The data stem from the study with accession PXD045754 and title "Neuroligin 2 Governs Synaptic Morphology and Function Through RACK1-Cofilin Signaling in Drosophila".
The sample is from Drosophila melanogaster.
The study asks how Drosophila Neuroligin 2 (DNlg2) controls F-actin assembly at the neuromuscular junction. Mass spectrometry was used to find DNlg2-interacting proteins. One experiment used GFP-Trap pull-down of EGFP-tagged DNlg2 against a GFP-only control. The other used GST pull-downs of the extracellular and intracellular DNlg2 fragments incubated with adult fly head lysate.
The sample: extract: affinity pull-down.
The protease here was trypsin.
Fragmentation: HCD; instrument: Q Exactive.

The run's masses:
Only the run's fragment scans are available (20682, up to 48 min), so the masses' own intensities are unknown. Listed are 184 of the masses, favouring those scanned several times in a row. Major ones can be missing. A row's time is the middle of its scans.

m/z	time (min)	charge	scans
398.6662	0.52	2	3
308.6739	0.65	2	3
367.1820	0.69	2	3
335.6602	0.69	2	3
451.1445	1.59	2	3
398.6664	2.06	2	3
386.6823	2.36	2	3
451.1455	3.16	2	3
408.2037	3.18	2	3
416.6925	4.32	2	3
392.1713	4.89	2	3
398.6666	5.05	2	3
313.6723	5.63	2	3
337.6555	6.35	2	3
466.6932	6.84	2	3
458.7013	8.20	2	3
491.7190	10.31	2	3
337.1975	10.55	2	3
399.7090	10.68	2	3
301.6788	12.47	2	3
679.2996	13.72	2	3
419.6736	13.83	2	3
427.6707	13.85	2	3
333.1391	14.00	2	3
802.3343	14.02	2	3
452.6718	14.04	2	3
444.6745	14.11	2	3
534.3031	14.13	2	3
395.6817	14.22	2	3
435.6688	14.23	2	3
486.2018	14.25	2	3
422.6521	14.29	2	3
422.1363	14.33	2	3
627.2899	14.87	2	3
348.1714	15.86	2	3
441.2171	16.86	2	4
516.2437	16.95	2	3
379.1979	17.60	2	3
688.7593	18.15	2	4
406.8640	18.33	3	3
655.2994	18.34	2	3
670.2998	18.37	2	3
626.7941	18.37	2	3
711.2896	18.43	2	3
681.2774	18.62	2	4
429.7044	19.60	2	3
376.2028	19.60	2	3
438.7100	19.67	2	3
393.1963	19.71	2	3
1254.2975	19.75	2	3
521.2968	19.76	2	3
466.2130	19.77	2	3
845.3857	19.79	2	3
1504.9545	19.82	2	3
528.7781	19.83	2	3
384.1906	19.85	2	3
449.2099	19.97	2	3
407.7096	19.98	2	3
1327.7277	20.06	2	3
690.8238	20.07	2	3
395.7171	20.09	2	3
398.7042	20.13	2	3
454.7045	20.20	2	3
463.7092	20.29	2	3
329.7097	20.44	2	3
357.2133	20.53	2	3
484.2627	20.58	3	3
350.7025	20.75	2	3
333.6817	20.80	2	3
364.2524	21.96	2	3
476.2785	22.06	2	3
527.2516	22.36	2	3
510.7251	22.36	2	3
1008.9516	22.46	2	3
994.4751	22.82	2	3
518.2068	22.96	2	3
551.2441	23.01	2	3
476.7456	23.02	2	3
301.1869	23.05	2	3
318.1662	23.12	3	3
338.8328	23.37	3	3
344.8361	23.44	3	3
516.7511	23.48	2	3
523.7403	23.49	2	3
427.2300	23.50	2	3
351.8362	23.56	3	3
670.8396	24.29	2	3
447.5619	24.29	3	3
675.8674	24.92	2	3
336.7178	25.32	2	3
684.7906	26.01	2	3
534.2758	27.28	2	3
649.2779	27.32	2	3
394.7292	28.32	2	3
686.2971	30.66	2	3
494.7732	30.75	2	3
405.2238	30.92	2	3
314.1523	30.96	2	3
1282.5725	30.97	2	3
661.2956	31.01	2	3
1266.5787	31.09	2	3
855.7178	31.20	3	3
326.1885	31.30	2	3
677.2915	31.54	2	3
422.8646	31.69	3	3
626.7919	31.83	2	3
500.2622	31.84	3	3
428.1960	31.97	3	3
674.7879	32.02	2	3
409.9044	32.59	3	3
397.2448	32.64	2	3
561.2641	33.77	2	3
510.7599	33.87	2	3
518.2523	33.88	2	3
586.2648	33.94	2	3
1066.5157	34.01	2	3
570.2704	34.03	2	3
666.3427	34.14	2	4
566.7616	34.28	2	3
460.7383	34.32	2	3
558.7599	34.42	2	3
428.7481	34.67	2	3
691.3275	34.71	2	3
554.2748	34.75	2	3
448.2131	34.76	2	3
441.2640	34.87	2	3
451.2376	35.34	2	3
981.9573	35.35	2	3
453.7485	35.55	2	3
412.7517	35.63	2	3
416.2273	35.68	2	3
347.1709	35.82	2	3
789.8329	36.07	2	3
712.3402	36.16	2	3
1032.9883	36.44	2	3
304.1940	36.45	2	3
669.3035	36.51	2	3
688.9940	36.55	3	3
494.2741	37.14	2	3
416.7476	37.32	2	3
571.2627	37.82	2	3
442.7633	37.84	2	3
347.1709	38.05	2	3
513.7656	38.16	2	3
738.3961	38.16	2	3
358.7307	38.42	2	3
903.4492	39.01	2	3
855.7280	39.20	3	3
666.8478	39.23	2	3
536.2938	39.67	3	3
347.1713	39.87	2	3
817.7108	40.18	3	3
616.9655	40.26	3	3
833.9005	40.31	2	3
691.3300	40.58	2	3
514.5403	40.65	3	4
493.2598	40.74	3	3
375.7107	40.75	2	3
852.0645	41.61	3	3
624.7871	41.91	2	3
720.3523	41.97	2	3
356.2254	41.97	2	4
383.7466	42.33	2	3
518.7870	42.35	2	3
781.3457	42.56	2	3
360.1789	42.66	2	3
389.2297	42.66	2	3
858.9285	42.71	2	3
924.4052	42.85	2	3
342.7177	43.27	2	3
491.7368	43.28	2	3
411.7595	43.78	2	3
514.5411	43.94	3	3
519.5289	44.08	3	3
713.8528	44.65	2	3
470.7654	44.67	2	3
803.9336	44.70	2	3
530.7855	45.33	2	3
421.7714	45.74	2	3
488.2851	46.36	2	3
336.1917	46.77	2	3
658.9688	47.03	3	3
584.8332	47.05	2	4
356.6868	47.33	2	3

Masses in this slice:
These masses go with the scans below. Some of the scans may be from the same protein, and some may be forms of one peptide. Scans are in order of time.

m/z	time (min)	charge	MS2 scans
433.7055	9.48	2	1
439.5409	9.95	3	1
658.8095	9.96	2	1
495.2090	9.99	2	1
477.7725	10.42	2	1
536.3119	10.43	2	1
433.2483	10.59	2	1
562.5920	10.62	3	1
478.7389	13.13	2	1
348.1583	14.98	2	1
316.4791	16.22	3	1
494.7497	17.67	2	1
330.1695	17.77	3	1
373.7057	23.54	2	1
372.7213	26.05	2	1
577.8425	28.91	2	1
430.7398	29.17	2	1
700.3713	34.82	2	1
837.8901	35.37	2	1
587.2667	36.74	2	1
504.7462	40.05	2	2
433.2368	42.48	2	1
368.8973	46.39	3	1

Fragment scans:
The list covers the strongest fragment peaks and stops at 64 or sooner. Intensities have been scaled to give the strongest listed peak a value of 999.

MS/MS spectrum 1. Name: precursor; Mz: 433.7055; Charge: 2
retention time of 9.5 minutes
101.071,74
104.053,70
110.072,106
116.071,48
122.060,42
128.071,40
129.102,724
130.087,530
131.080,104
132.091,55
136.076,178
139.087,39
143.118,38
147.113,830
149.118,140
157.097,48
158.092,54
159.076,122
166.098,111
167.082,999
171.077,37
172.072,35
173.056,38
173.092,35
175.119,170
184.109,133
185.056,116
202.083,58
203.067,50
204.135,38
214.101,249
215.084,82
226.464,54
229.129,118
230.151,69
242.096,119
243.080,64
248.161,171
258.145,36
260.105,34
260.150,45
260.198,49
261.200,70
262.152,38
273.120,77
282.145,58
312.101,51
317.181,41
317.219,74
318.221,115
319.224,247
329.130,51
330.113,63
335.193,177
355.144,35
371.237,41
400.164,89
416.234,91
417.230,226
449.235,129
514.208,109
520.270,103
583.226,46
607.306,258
Possible identities:
  QMSANSTK (99%)
From: Hsc70Cb, isoform G (Hsp110, M9MSL3)
Annotation:
y1 147.11
y1-H2O 129.10
y1-NH3 130.09
y6 607.31
y3 335.19
y2 248.16
y4 449.24
b2-H2O 242.10
b5-H2O 514.21
y5 520.27
b4-H2O 400.16
SAN internal 273.12
a1 101.07
imm. M 104.05
y2-H2O 230.15
b2-NH3 243.08
b3-NH3 330.11
b3-H2O 329.13
y3-H2O 317.18
b2 260.11

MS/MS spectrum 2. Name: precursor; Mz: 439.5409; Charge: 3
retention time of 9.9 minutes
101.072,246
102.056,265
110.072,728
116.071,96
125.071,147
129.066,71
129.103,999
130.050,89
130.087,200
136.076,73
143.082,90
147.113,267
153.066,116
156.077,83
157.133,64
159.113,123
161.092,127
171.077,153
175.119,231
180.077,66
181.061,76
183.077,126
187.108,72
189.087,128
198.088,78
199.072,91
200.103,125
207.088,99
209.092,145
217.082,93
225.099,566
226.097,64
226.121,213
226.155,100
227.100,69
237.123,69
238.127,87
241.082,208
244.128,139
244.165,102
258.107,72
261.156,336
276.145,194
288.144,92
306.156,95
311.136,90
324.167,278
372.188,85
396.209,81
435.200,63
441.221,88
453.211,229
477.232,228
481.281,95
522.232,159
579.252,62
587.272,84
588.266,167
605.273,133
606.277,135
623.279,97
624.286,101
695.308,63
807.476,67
Possible identities:
  HSVESTAQSENK (99%)
From: V-type proton ATPase catalytic subunit A isoform 2 (Vha68-2, Q27331)
Annotation:
y1-H2O 129.10
imm. H 110.07
b2 225.10
y2 261.16
b3 324.17
y1 147.11
imm. E 102.06
imm. Q 101.07
b4 453.21
y4 477.23
y1-NH3 130.09
y5-NH3 588.27
b5-H2O 522.23
y2-NH3 244.13
b2-H2O 207.09
b6-H2O 623.28
b3-H2O 306.16
y3-H2O 372.19
b4-H2O 435.20

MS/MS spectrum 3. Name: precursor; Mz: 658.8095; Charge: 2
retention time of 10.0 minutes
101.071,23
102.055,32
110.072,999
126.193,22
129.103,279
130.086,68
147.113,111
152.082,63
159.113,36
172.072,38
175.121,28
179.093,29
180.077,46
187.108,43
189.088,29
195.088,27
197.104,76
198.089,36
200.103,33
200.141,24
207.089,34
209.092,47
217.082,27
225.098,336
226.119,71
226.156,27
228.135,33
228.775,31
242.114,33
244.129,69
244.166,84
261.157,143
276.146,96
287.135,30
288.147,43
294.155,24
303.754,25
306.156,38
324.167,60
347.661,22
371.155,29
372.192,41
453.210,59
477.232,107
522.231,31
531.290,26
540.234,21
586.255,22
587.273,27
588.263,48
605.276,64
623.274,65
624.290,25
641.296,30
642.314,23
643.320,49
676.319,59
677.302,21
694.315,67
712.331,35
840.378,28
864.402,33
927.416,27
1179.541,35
The same neutral mass as scan 2, in a different charge state and at about the same time. The peaks in common include scan 2's b2, b3, b4, y1, y2 and y4.
Possible identities:
  HSVESTAQSENK (99%)
From: V-type proton ATPase catalytic subunit A isoform 2 (Vha68-2, Q27331)
Annotation:
imm. H 110.07
b2 225.10
y1-H2O 129.10
y2 261.16
y1 147.11
y4 477.23
a2 197.10
y2-NH3 244.13
y1-NH3 130.09
b7-H2O 694.32
b6-H2O 623.27
b3 324.17
b4 453.21
y6 676.32
y5-NH3 588.26
SV internal 187.11
y3-H2O 372.19
b3-H2O 306.16
SV-CO internal 159.11
y11 1179.54
b7 712.33
b2-H2O 207.09
AQ internal 200.10
y8 864.40
imm. E 102.06
b5-H2O 522.23
AQS internal 287.14
b6 641.30
ST internal 189.09
b8 840.38
y5-H2O 587.27
b9 927.42
ES internal 217.08
imm. Q 101.07
b7-H2O 2+ 347.66
b5 540.23

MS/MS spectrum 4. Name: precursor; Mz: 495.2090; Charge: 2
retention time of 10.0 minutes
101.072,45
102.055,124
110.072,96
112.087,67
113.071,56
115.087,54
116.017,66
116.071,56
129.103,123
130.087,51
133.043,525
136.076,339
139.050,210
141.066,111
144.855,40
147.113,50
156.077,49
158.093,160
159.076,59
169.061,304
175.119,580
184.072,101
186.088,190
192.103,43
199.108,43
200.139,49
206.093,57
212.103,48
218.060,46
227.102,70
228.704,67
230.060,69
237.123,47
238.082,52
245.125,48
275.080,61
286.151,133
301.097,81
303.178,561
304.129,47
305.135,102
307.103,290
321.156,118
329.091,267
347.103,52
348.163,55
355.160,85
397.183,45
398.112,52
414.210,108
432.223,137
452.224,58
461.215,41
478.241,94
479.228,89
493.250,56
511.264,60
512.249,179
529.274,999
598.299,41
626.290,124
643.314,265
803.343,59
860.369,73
Possible identities:
  EGC(+57.02)NPEQR (99%)
From: LD43683p (obst-A, Q9VR79)
Annotation:
y4 529.27
y1 175.12
y2 303.18
imm. C(cam) 133.04
b2-H2O 169.06
b3-H2O 329.09
y5 643.31
y4-NH3 512.25
y1-NH3 158.09
y3 432.22
y2-NH3 286.15
y5-NH3 626.29
a1 102.06
y3-H2O 414.21
PEQ internal 355.16
y7 860.37
PE internal 227.10
imm. R-NH3 112.09
C(+57.02)N internal 275.08
y4-H2O 511.26
a2 159.08
y6 803.34
b3 347.10
NP internal 212.10
GC(+57.02) internal 218.06
imm. Q 101.07
PE-CO internal 199.11

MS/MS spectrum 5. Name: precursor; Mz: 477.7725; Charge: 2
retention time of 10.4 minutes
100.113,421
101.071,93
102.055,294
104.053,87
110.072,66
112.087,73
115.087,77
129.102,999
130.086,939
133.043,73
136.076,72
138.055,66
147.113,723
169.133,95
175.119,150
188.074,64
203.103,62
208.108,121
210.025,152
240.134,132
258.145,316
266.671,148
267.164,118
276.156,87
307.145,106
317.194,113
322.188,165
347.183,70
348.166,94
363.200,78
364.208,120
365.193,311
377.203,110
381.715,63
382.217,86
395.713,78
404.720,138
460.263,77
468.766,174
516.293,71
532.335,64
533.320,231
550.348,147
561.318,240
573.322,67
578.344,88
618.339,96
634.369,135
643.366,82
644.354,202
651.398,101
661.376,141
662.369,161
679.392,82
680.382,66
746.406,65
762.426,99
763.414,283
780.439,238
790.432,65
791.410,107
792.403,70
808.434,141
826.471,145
Possible identities:
  QPRPVTEK (99%)
From: V-type proton ATPase catalytic subunit A isoform 2 (Vha68-2, Q27331) (or a close relative)
Annotation:
y1-H2O 129.10
y1-NH3 130.09
y1 147.11
y2-H2O 258.15
b3-NH3 365.19
imm. E 102.06
b5-NH3 561.32
a7 780.44
prec-H2O 2+ 468.77
b6-NH3 662.37
a5 550.35
y7 826.47
b6-H2O 661.38
b7 808.43
b7 2+ 404.72
b2-H2O 208.11
b3-H2O 364.21
y3 377.20
b7-NH3 791.41
a6 651.40
a1 101.07
b5 578.34
y2 276.16
b3 382.22
b6 679.39
b7-H2O 2+ 395.71
imm. R-NH3 112.09
y5 573.32
b7-H2O 790.43

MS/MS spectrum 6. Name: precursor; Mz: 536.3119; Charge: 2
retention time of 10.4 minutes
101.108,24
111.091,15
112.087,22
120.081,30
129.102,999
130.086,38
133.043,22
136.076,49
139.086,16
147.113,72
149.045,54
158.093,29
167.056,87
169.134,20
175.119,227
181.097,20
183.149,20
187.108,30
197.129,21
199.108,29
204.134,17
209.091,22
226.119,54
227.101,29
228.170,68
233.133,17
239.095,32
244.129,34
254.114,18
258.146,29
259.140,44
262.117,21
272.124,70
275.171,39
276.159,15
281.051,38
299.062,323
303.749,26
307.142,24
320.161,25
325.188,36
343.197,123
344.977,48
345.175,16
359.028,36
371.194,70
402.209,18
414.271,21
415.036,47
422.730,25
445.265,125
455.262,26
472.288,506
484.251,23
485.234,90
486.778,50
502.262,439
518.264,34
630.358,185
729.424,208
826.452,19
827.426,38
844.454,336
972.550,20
Possible identities:
  VKDVKPTER (99%)
From: Hsc70Cb, isoform G (Hsp110, M9MSL3)
Annotation:
y4 502.26
y7 844.45
y1 175.12
y6 729.42
y5 630.36
b3 343.20
y4-NH3 485.23
b2 228.17
y8 2+ 486.78
y7-NH3 827.43
b3-H2O 325.19
y1-NH3 158.09
y7 2+ 422.73
imm. K 101.11
y4-H2O 484.25
imm. R-NH3 112.09
y8 972.55

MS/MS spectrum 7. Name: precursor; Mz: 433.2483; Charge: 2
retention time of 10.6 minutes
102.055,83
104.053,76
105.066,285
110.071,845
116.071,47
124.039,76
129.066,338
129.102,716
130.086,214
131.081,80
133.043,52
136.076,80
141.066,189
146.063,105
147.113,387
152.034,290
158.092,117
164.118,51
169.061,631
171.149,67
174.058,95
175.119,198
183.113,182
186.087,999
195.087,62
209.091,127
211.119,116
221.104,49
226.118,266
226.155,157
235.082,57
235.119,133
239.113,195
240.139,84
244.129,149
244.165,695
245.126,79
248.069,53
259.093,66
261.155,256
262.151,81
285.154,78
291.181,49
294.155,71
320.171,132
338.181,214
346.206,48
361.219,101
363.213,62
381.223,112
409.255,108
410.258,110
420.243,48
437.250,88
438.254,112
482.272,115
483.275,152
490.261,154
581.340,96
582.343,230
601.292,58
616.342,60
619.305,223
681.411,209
Possible identities:
  GQVVTHPK (99%)
From: LD43683p (obst-A, Q9VR79)
Annotation:
b2 186.09
imm. H 110.07
y1-H2O 129.10
y2 244.17
b2-NH3 169.06
y1 147.11
y1-NH3 130.09
VTH internal 338.18
y2-H2O 226.16
VTH-H2O internal 320.17
a2 158.09
y4 482.27
y3 381.22
y5 581.34
VVTH internal 437.25
b3 285.15
y3-H2O 363.21

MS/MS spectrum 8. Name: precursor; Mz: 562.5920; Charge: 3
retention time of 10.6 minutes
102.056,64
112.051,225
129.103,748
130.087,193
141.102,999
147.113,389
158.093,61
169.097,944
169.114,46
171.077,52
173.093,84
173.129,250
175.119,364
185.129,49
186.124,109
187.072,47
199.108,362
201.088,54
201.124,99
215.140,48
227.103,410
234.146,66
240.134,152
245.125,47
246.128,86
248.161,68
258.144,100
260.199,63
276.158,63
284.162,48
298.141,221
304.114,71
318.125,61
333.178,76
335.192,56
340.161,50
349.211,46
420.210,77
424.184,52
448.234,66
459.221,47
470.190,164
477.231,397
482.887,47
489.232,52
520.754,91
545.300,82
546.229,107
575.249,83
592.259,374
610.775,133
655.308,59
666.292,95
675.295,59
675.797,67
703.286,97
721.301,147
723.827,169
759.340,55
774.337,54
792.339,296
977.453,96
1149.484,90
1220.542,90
Possible identities:
  APAPEAGDGKAEN(+0.98)GSGEK (99%)
From: Heat shock protein 27 (Hsp27, P02518)
Annotation:
a2 141.10
b2 169.10
y1-H2O 129.10
PE internal 227.10
y5 477.23
y1 147.11
y6 592.26
PE-CO internal 199.11
y8 792.34
APE internal 298.14
y1-NH3 130.09
y15 2+ 723.83
PEAGD internal 470.19
b3 240.13
y7 721.30
y13 2+ 610.78
GK internal 186.12
y2-H2O 258.14
y7-H2O 703.29
y10 977.45
y14-H2O 2+ 666.29
y13 1220.54
EA-CO internal 173.09
y4 420.21
y3 333.18
y14 2+ isotope 675.80
imm. E 102.06
y2 276.16
y14 2+ 675.30
y16 2+ 759.34
EA internal 201.09
y10 2+ 489.23
y5-H2O 459.22
GE internal 187.07
y15 3+ 482.89

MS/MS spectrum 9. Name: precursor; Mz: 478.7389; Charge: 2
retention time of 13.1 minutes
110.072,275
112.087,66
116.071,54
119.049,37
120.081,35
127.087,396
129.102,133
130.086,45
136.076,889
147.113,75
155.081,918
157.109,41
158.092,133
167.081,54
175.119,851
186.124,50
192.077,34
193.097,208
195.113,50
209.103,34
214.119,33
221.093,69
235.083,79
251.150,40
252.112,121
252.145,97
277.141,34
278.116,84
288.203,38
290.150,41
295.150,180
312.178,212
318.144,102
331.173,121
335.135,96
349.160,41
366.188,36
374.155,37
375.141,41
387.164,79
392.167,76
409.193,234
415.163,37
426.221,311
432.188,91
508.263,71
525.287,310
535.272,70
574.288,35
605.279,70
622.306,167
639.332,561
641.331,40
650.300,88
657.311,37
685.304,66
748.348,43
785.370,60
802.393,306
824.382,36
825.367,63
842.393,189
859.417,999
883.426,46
Possible identities:
  PGYNVNHR (99%)
From: Large ribosomal subunit protein uL5 (RpL11, P46222)
Annotation:
y7 859.42
b2 155.08
imm. Y 136.08
y1 175.12
y5 639.33
a2 127.09
y3 426.22
y4 525.29
y6 802.39
imm. H 110.07
y3-NH3 409.19
y2 312.18
GY-CO internal 193.10
y7-NH3 842.39
y2-NH3 295.15
y5-NH3 622.31
y1-NH3 158.09
b3 318.14
GYN internal 335.14
b4 432.19
YN internal 278.12
y4-NH3 508.26
GY internal 221.09
imm. R-NH3 112.09
y6-NH3 785.37
NV-CO internal 186.12
y1-H2O 157.11
a3 290.15
b4-NH3 415.16
NV internal 214.12

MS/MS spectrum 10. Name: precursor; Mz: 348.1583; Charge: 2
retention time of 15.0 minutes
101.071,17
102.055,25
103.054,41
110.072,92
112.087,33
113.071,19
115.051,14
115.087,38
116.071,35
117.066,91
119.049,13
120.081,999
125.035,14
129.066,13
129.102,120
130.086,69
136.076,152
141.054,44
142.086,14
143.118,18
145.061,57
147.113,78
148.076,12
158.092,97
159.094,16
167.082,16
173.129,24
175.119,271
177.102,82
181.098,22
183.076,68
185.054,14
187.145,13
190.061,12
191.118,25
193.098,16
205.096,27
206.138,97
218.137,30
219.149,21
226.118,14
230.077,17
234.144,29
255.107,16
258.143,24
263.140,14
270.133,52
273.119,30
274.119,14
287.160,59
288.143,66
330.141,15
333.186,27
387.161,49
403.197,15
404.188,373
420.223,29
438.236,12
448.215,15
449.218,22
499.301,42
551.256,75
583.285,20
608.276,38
Possible identities:
  SGFGGDR (95%)
From: Eukaryotic translation initiation factor 4H (eIF4H1, X2JC79)
Annotation:
imm. F 120.08
y4 404.19
y1 175.12
y1-NH3 158.09
a2 117.07
GF-CO internal 177.10
y5 551.26
b2 145.06
y4-NH3 387.16
y6 608.28
imm. R-NH3 112.09
y2-NH3 273.12
GF internal 205.10
GGD internal 230.08
y1-NH3 isotope 159.09
y3-NH3 330.14
b3-H2O 274.12
GG internal 115.05

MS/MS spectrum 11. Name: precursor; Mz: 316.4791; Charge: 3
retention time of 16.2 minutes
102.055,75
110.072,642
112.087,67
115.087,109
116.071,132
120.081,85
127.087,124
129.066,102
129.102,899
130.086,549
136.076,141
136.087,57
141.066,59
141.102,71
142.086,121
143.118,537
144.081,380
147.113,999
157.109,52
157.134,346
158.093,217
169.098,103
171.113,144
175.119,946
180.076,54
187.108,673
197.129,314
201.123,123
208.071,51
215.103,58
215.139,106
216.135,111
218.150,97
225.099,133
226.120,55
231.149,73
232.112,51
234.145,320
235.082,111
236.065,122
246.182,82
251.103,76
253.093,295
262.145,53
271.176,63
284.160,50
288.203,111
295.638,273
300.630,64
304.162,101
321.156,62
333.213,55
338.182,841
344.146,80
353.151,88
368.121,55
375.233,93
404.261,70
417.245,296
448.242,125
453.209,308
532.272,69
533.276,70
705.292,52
Possible identities:
  ELDHDYR (99%)
From: Heat shock protein 27 (Hsp27, P02518)
Annotation:
y1 175.12
y2 338.18
imm. H 110.07
y3 453.21
y4 2+ 295.64
y1-NH3 158.09
imm. Y 136.08
a2 215.14
y5 2+ 353.15
y5-H2O 2+ 344.15
a1 102.06
imm. R-NH3 112.09
y2-NH3 321.16
DHD internal 368.12
y5 705.29
y1-H2O 157.11

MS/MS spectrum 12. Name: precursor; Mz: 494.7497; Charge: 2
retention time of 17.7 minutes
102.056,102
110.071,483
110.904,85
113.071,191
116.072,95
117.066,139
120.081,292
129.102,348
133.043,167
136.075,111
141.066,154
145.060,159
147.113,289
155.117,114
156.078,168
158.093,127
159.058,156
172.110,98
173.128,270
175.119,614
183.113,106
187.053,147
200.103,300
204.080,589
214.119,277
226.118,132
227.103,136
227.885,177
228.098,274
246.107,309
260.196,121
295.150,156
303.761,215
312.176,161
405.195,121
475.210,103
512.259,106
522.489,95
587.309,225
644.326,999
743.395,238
Possible identities:
  SGTVGFQHR (99%)
From: Large ribosomal subunit protein uL5 (RpL11, P46222)
Annotation:
y5 644.33
y1 175.12
imm. H 110.07
b3 246.11
imm. F 120.08
b3-H2O 228.10
y6 743.40
y4 587.31
y2 312.18
b2 145.06
y2-NH3 295.15
a2 117.07
y1-NH3 158.09

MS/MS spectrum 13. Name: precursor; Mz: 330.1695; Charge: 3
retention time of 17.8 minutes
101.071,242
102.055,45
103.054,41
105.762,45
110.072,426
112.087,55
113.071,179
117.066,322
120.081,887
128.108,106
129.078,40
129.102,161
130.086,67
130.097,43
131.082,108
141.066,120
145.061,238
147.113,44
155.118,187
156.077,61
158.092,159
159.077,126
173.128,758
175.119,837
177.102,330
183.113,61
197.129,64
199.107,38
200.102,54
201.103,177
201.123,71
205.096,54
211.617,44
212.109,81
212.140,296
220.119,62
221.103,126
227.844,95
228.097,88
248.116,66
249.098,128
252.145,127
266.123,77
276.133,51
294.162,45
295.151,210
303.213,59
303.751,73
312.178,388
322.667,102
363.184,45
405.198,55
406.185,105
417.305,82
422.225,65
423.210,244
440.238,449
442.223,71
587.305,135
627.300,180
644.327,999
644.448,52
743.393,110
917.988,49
Same neutral mass as scan 12, at another charge and at about the same time. Recurring here: that scan's b2, y1, y2, y4, y5 and y6.
Possible identities:
  SGTVGFQHR (99%)
From: Large ribosomal subunit protein uL5 (RpL11, P46222)
Annotation:
y5 644.33
imm. F 120.08
y1 175.12
TV-CO internal 173.13
y3 440.24
imm. H 110.07
y2 312.18
GF-CO internal 177.10
a2 117.07
y3-NH3 423.21
imm. Q 101.07
b2 145.06
y2-NH3 295.15
y5-NH3 627.30
y1-NH3 158.09
y4 587.31
GT internal 159.08
GT-H2O internal 141.07
y6 743.39
GT-CO internal 131.08
y5 2+ 322.67
b3-H2O 228.10
y3-NH3 2+ 212.11
QH internal 266.12
TV internal 201.12
y3-H2O 422.23
TV-H2O internal 183.11
imm. R-NH3 112.09
GF internal 205.10
FQ internal 276.13

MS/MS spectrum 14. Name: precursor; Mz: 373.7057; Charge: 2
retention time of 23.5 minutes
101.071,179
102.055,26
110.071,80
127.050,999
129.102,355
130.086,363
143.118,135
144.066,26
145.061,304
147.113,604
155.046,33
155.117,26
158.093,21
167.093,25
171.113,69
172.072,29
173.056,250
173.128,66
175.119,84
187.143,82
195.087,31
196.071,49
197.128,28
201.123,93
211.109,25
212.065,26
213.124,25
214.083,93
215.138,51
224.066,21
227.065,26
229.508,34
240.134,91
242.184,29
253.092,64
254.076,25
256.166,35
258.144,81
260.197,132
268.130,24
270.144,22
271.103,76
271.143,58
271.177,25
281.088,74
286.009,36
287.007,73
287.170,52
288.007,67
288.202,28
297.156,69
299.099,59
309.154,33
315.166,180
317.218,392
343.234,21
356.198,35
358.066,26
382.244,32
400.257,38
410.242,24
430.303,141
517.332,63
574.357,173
Possible identities:
  GDGSIGIK (99%)
From: Hsc70Cb, isoform G (Hsp110, M9MSL3)
Annotation:
y1 147.11
y3 317.22
y1-NH3 130.09
y1-H2O 129.10
a2 145.06
b2 173.06
GSIG internal 315.17
y6 574.36
y4 430.30
y2 260.20
GSI-H2O internal 240.13
GSI internal 258.14
y5 517.33
b4-H2O 299.10
b2-H2O 155.05
y2-H2O 242.18
b3-H2O 212.07

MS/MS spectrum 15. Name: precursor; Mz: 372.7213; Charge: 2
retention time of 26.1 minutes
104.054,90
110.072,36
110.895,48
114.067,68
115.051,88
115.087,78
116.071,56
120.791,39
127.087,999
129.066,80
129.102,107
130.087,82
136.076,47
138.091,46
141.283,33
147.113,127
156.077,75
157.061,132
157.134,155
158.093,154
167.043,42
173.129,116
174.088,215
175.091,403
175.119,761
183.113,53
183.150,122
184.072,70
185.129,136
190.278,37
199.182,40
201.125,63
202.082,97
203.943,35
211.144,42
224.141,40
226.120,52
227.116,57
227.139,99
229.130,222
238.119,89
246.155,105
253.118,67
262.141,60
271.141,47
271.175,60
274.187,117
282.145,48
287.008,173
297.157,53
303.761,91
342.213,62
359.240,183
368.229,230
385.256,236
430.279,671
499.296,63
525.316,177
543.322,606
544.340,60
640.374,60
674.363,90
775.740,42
Possible identities:
  NSIAIAR (98%)
From: Hsc70Cb, isoform G (Hsp110, M9MSL3)
Annotation:
y1 175.12
y4 430.28
y2-NH3 229.13
a2 174.09
y3 359.24
y1-NH3 158.09
y2 246.16
b2 202.08
b2-H2O 184.07
y3-NH3 342.21
b3-H2O 297.16

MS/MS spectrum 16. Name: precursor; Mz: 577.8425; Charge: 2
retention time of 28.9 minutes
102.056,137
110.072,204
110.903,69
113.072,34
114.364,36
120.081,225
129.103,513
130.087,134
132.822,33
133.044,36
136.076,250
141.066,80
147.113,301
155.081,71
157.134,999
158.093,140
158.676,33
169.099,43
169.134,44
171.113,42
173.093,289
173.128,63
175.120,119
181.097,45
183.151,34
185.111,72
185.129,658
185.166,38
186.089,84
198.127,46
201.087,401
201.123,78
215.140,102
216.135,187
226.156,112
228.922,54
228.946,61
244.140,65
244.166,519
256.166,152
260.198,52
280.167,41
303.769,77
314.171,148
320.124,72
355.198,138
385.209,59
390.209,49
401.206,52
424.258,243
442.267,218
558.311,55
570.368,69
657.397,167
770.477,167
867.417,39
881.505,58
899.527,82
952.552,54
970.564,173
Possible identities:
  ALAELSKPTPK (99%)
From: ATP synthase F(0) complex subunit e, mitochondrial (ATPsynE, O77134)
Annotation:
a2 157.13
b2 185.13
y2 244.17
y1-H2O 129.10
AE internal 201.09
y1 147.11
AE-CO internal 173.09
y4-H2O 424.26
y4 442.27
SK internal 216.14
y9 970.56
y6 657.40
y7 770.48
b3 256.17
LAE internal 314.17
imm. E 102.06
y1-NH3 130.09
y2-H2O 226.16
y8 899.53
LS internal 201.12
y5 570.37
LS-CO internal 173.13
b4 385.21
y8-H2O 881.51
y9-H2O 952.55
AELS internal 401.21

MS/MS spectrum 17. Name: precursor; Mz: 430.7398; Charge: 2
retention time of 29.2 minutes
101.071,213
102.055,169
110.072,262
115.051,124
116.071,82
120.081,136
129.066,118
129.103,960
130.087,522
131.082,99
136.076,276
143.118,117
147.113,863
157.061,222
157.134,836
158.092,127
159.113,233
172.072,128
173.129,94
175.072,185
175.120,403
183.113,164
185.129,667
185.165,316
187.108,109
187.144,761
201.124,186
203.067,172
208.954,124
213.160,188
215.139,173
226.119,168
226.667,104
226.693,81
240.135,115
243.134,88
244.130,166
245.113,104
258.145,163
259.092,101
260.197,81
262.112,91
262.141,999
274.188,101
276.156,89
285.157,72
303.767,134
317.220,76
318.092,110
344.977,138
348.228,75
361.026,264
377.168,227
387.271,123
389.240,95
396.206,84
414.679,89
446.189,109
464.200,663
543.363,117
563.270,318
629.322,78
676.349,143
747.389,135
Possible identities:
  IAIVSDDK (99%)
From: Protein Pixie (pix, Q9VSS1)
Annotation:
y2 262.14
y1-H2O 129.10
y1 147.11
a2 157.13
b2 185.13
y4 464.20
y1-NH3 130.09
y5 563.27
y3 377.17
y2-H2O 244.13
y6 676.35
y7 747.39
SDD internal 318.09
y4-H2O 446.19
y2-NH3 245.11

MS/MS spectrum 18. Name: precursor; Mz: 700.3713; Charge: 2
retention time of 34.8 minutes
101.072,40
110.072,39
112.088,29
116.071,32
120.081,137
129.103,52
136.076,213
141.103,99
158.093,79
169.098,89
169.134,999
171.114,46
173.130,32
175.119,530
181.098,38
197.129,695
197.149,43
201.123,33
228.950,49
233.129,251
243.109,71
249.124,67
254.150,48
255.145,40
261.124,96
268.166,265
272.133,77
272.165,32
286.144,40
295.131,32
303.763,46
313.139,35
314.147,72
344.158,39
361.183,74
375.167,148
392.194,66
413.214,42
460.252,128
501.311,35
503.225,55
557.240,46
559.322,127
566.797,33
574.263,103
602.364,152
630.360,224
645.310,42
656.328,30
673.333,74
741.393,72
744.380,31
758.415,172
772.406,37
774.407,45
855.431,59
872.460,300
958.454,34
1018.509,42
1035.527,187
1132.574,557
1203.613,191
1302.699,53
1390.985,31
Possible identities:
  PVAPYNQAVVADR (99%)
From: RutC family protein UK114 (UK114, Q9V3W0)
Annotation:
a2 169.13
b2 197.13
y10 1132.57
y1 175.12
y8 872.46
b3 268.17
PY-CO internal 233.13
y6 630.36
imm. Y 136.08
y11 1203.61
y9 1035.53
y7 758.42
PYN internal 375.17
y4 460.25
y5 559.32
PYNQA internal 574.26
AP-CO internal 141.10
PY internal 261.12
AP internal 169.10
y1-NH3 158.09
y2-H2O 272.13
PYNQAV internal 673.33
y3 361.18
y7-NH3 741.39
NQA internal 314.15
NQ internal 243.11
y8-NH3 855.43
PYNQ internal 503.23
VA internal 171.11
NQAV internal 413.21
y9-NH3 1018.51
imm. Q 101.07
y3-NH3 344.16
y10 2+ 566.80
imm. R-NH3 112.09

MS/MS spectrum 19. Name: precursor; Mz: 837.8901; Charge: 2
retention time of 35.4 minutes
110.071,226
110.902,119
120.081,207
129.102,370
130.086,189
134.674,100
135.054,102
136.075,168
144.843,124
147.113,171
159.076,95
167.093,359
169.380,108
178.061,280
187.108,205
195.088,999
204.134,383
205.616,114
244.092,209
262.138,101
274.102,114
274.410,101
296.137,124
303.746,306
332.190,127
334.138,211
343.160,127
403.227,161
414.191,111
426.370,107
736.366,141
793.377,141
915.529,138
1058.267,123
Possible identities:
  GHTDSVQDVAFDAQGK (90%)
From: Lissencephaly-1 homolog (Lis-1, Q7KNS3)
Annotation:
b2 195.09
y2 204.13
y1-H2O 129.10
a2 167.09
imm. H 110.07
AFD internal 334.14
QD internal 244.09
imm. F 120.08
y2-NH3 187.11
y1-NH3 130.09
y1 147.11
y4 403.23
y7 736.37
VQD internal 343.16
y3 332.19
b3 296.14

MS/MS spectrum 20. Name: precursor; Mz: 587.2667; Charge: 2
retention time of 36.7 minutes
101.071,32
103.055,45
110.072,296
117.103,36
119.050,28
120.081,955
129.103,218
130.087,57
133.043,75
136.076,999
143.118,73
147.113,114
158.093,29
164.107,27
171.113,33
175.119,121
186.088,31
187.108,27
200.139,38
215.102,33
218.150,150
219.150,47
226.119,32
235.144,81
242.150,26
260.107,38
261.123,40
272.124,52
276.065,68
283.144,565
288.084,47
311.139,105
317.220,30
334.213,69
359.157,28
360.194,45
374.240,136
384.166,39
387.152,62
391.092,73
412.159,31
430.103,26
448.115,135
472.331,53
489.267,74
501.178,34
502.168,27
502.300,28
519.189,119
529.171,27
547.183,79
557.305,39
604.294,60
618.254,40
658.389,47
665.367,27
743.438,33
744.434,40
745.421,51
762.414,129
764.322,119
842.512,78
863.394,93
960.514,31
Possible identities:
  FYVC(+57.02)DDGVAK (99%)
From: LD43683p (obst-A, Q9VR79)
Annotation:
imm. Y 136.08
imm. F 120.08
a2 283.14
y1-H2O 129.10
y2 218.15
y4 374.24
C(+57.02)DDG internal 448.12
y7 764.32
y1 147.11
b2 311.14
y8 863.39
imm. C(cam) 133.04
y5 489.27
C(+57.02)DD internal 391.09
VA-CO internal 143.12
C(+57.02)D internal 276.07
DDGV internal 387.15
y6 604.29
y1-NH3 130.09
DGV internal 272.12
DDG internal 288.08
y2-H2O 200.14
VC(+57.02) internal 260.11
VA internal 171.11
y3 317.22

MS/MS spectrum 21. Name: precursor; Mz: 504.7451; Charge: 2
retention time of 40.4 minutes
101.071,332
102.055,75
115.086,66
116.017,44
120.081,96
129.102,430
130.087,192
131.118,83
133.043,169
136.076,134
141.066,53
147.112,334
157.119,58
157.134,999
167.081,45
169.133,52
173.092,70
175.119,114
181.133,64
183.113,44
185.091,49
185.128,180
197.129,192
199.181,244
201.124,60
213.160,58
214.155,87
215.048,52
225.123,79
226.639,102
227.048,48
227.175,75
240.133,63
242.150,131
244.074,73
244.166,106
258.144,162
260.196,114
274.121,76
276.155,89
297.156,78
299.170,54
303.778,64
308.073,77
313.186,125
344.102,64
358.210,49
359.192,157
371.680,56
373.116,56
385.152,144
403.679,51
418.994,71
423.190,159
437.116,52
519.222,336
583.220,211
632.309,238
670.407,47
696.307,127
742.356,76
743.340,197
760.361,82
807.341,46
Possible identities:
  ALQLC(+57.02)M(+15.99)EK (99%)
From: T-complex protein 1 subunit eta (CCT7, Q9VHL2)
Annotation:
a2 157.13
y1-H2O 129.10
y4-CH4SO 519.22
y1 147.11
imm. Q 101.07
y5-CH4SO 632.31
y4 583.22
y1-NH3 130.09
b2 185.13
imm. C(cam) 133.04
y2-H2O 258.14
y3 423.19
y3-CH4SO 359.19
y5 696.31
b3 313.19
y2 276.16
y6-CH4SO 760.36
imm. E 102.06
C(+57.02)M(+15.99)E internal 437.12
y6-H2O 2+ 403.68
y6-NH3 807.34

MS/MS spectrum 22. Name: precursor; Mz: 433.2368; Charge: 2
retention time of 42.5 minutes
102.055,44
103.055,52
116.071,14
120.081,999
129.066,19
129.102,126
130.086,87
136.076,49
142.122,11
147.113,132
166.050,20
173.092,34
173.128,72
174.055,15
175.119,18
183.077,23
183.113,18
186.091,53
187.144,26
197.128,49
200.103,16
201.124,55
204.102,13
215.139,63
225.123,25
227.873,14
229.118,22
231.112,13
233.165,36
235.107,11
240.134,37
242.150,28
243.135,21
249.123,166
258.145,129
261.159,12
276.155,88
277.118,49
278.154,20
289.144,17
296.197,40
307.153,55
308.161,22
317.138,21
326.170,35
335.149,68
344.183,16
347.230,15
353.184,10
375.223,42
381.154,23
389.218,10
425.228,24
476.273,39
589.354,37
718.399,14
Possible identities:
  FELTVEK (99%)
From: Protein Pixie (pix, Q9VSS1)
Annotation:
imm. F 120.08
a2 249.12
y1 147.11
y2-H2O 258.15
y1-H2O 129.10
y2 276.16
y1-NH3 130.09
TV-CO internal 173.13
LT internal 215.14
TV internal 201.12
b2 277.12
LT-H2O internal 197.13
imm. E 102.06
y3 375.22
y4 476.27
y5 589.35
ELT-H2O internal 326.17
LT-CO internal 187.14
EL-H2O internal 225.12
VE internal 229.12
EL internal 243.14
TV-H2O internal 183.11
ELT internal 344.18
y6 718.40

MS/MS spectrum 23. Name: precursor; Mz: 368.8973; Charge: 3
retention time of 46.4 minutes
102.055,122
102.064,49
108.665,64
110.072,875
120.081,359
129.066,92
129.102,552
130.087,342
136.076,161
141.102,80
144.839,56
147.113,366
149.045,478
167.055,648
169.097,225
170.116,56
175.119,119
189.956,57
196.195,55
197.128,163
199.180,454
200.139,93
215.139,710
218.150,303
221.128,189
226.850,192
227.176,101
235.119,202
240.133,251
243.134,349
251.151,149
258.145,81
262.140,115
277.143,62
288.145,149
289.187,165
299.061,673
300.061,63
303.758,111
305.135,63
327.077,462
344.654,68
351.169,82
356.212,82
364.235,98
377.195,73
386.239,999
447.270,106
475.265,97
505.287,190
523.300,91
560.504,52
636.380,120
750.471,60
Possible identities:
  LLEIIHPAAK (99%)
From: T-complex protein 1 subunit eta (CCT7, Q9VHL2)
Annotation:
y4 386.24
imm. H 110.07
y1-H2O 129.10
a2 199.18
y1 147.11
y1-NH3 130.09
y2 218.15
PAA internal 240.13
y3 289.19
imm. E 102.06
y6 636.38
b2 227.18
IIH internal 364.24
y2-H2O 200.14
y5 523.30
b3 356.21
HPAA internal 377.20

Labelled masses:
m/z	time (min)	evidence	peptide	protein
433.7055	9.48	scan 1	QMSANSTK	Hsp110
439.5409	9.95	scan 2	HSVESTAQSENK	Vha68-2
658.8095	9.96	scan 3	HSVESTAQSENK	Vha68-2
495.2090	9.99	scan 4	EGC(+57.02)NPEQR	obst-A
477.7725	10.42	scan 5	QPRPVTEK	Vha68-2 (or a close relative)
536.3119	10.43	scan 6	VKDVKPTER	Hsp110
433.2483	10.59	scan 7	GQVVTHPK	obst-A
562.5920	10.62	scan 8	APAPEAGDGKAEN(+0.98)GSGEK	Hsp27
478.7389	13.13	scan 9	PGYNVNHR	RpL11
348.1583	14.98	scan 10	SGFGGDR	eIF4H1
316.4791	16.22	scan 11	ELDHDYR	Hsp27
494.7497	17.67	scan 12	SGTVGFQHR	RpL11
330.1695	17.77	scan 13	SGTVGFQHR	RpL11
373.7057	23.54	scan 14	GDGSIGIK	Hsp110
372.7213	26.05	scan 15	NSIAIAR	Hsp110
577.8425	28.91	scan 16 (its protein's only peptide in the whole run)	ALAELSKPTPK	ATPsynE (rests on one peptide)
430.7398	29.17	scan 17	IAIVSDDK	pix
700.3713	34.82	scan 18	PVAPYNQAVVADR	UK114
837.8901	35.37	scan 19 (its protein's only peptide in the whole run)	GHTDSVQDVAFDAQGK	Lis-1 (rests on one peptide)
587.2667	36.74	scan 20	FYVC(+57.02)DDGVAK	obst-A
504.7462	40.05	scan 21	ALQLC(+57.02)M(+15.99)EK	CCT7
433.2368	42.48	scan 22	FELTVEK	pix
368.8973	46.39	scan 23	LLEIIHPAAK	CCT7

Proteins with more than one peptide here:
- Scans 1, 6, 14 and 15: 4 peptides of Hsc70Cb, isoform G (Hsp110, M9MSL3). These scans cover residues 95-102, 273-280, 459-467 and 701-707 of its 836 residues.
- Scans 2, 3 and 5: 2 peptides of V-type proton ATPase catalytic subunit A isoform 2 (Vha68-2, Q27331). These scans cover residues 210-217 and 550-561 of its 614 residues. 1 of the peptides could also come from a close relative.
- Scans 4, 7 and 20: 3 peptides of LD43683p (obst-A, Q9VR79). These scans cover residues 41-50, 146-153 and 172-179 of its 237 residues.
- Scans 8 and 11: 2 peptides of Heat shock protein 27 (Hsp27, P02518). These scans cover residues 12-18 and 191-208 of its 213 residues.
- Scans 9, 12 and 13: 2 peptides of Large ribosomal subunit protein uL5 (RpL11, P46222). These scans cover residues 142-149 and 153-161 of its 184 residues.
- Scans 17 and 22: 2 peptides of Protein Pixie (pix, Q9VSS1). These scans cover residues 16-23 and 368-374 of its 611 residues.
- Scans 21 and 23: 2 peptides of T-complex protein 1 subunit eta (CCT7, Q9VHL2). These scans cover residues 67-76 and 127-134 of its 544 residues.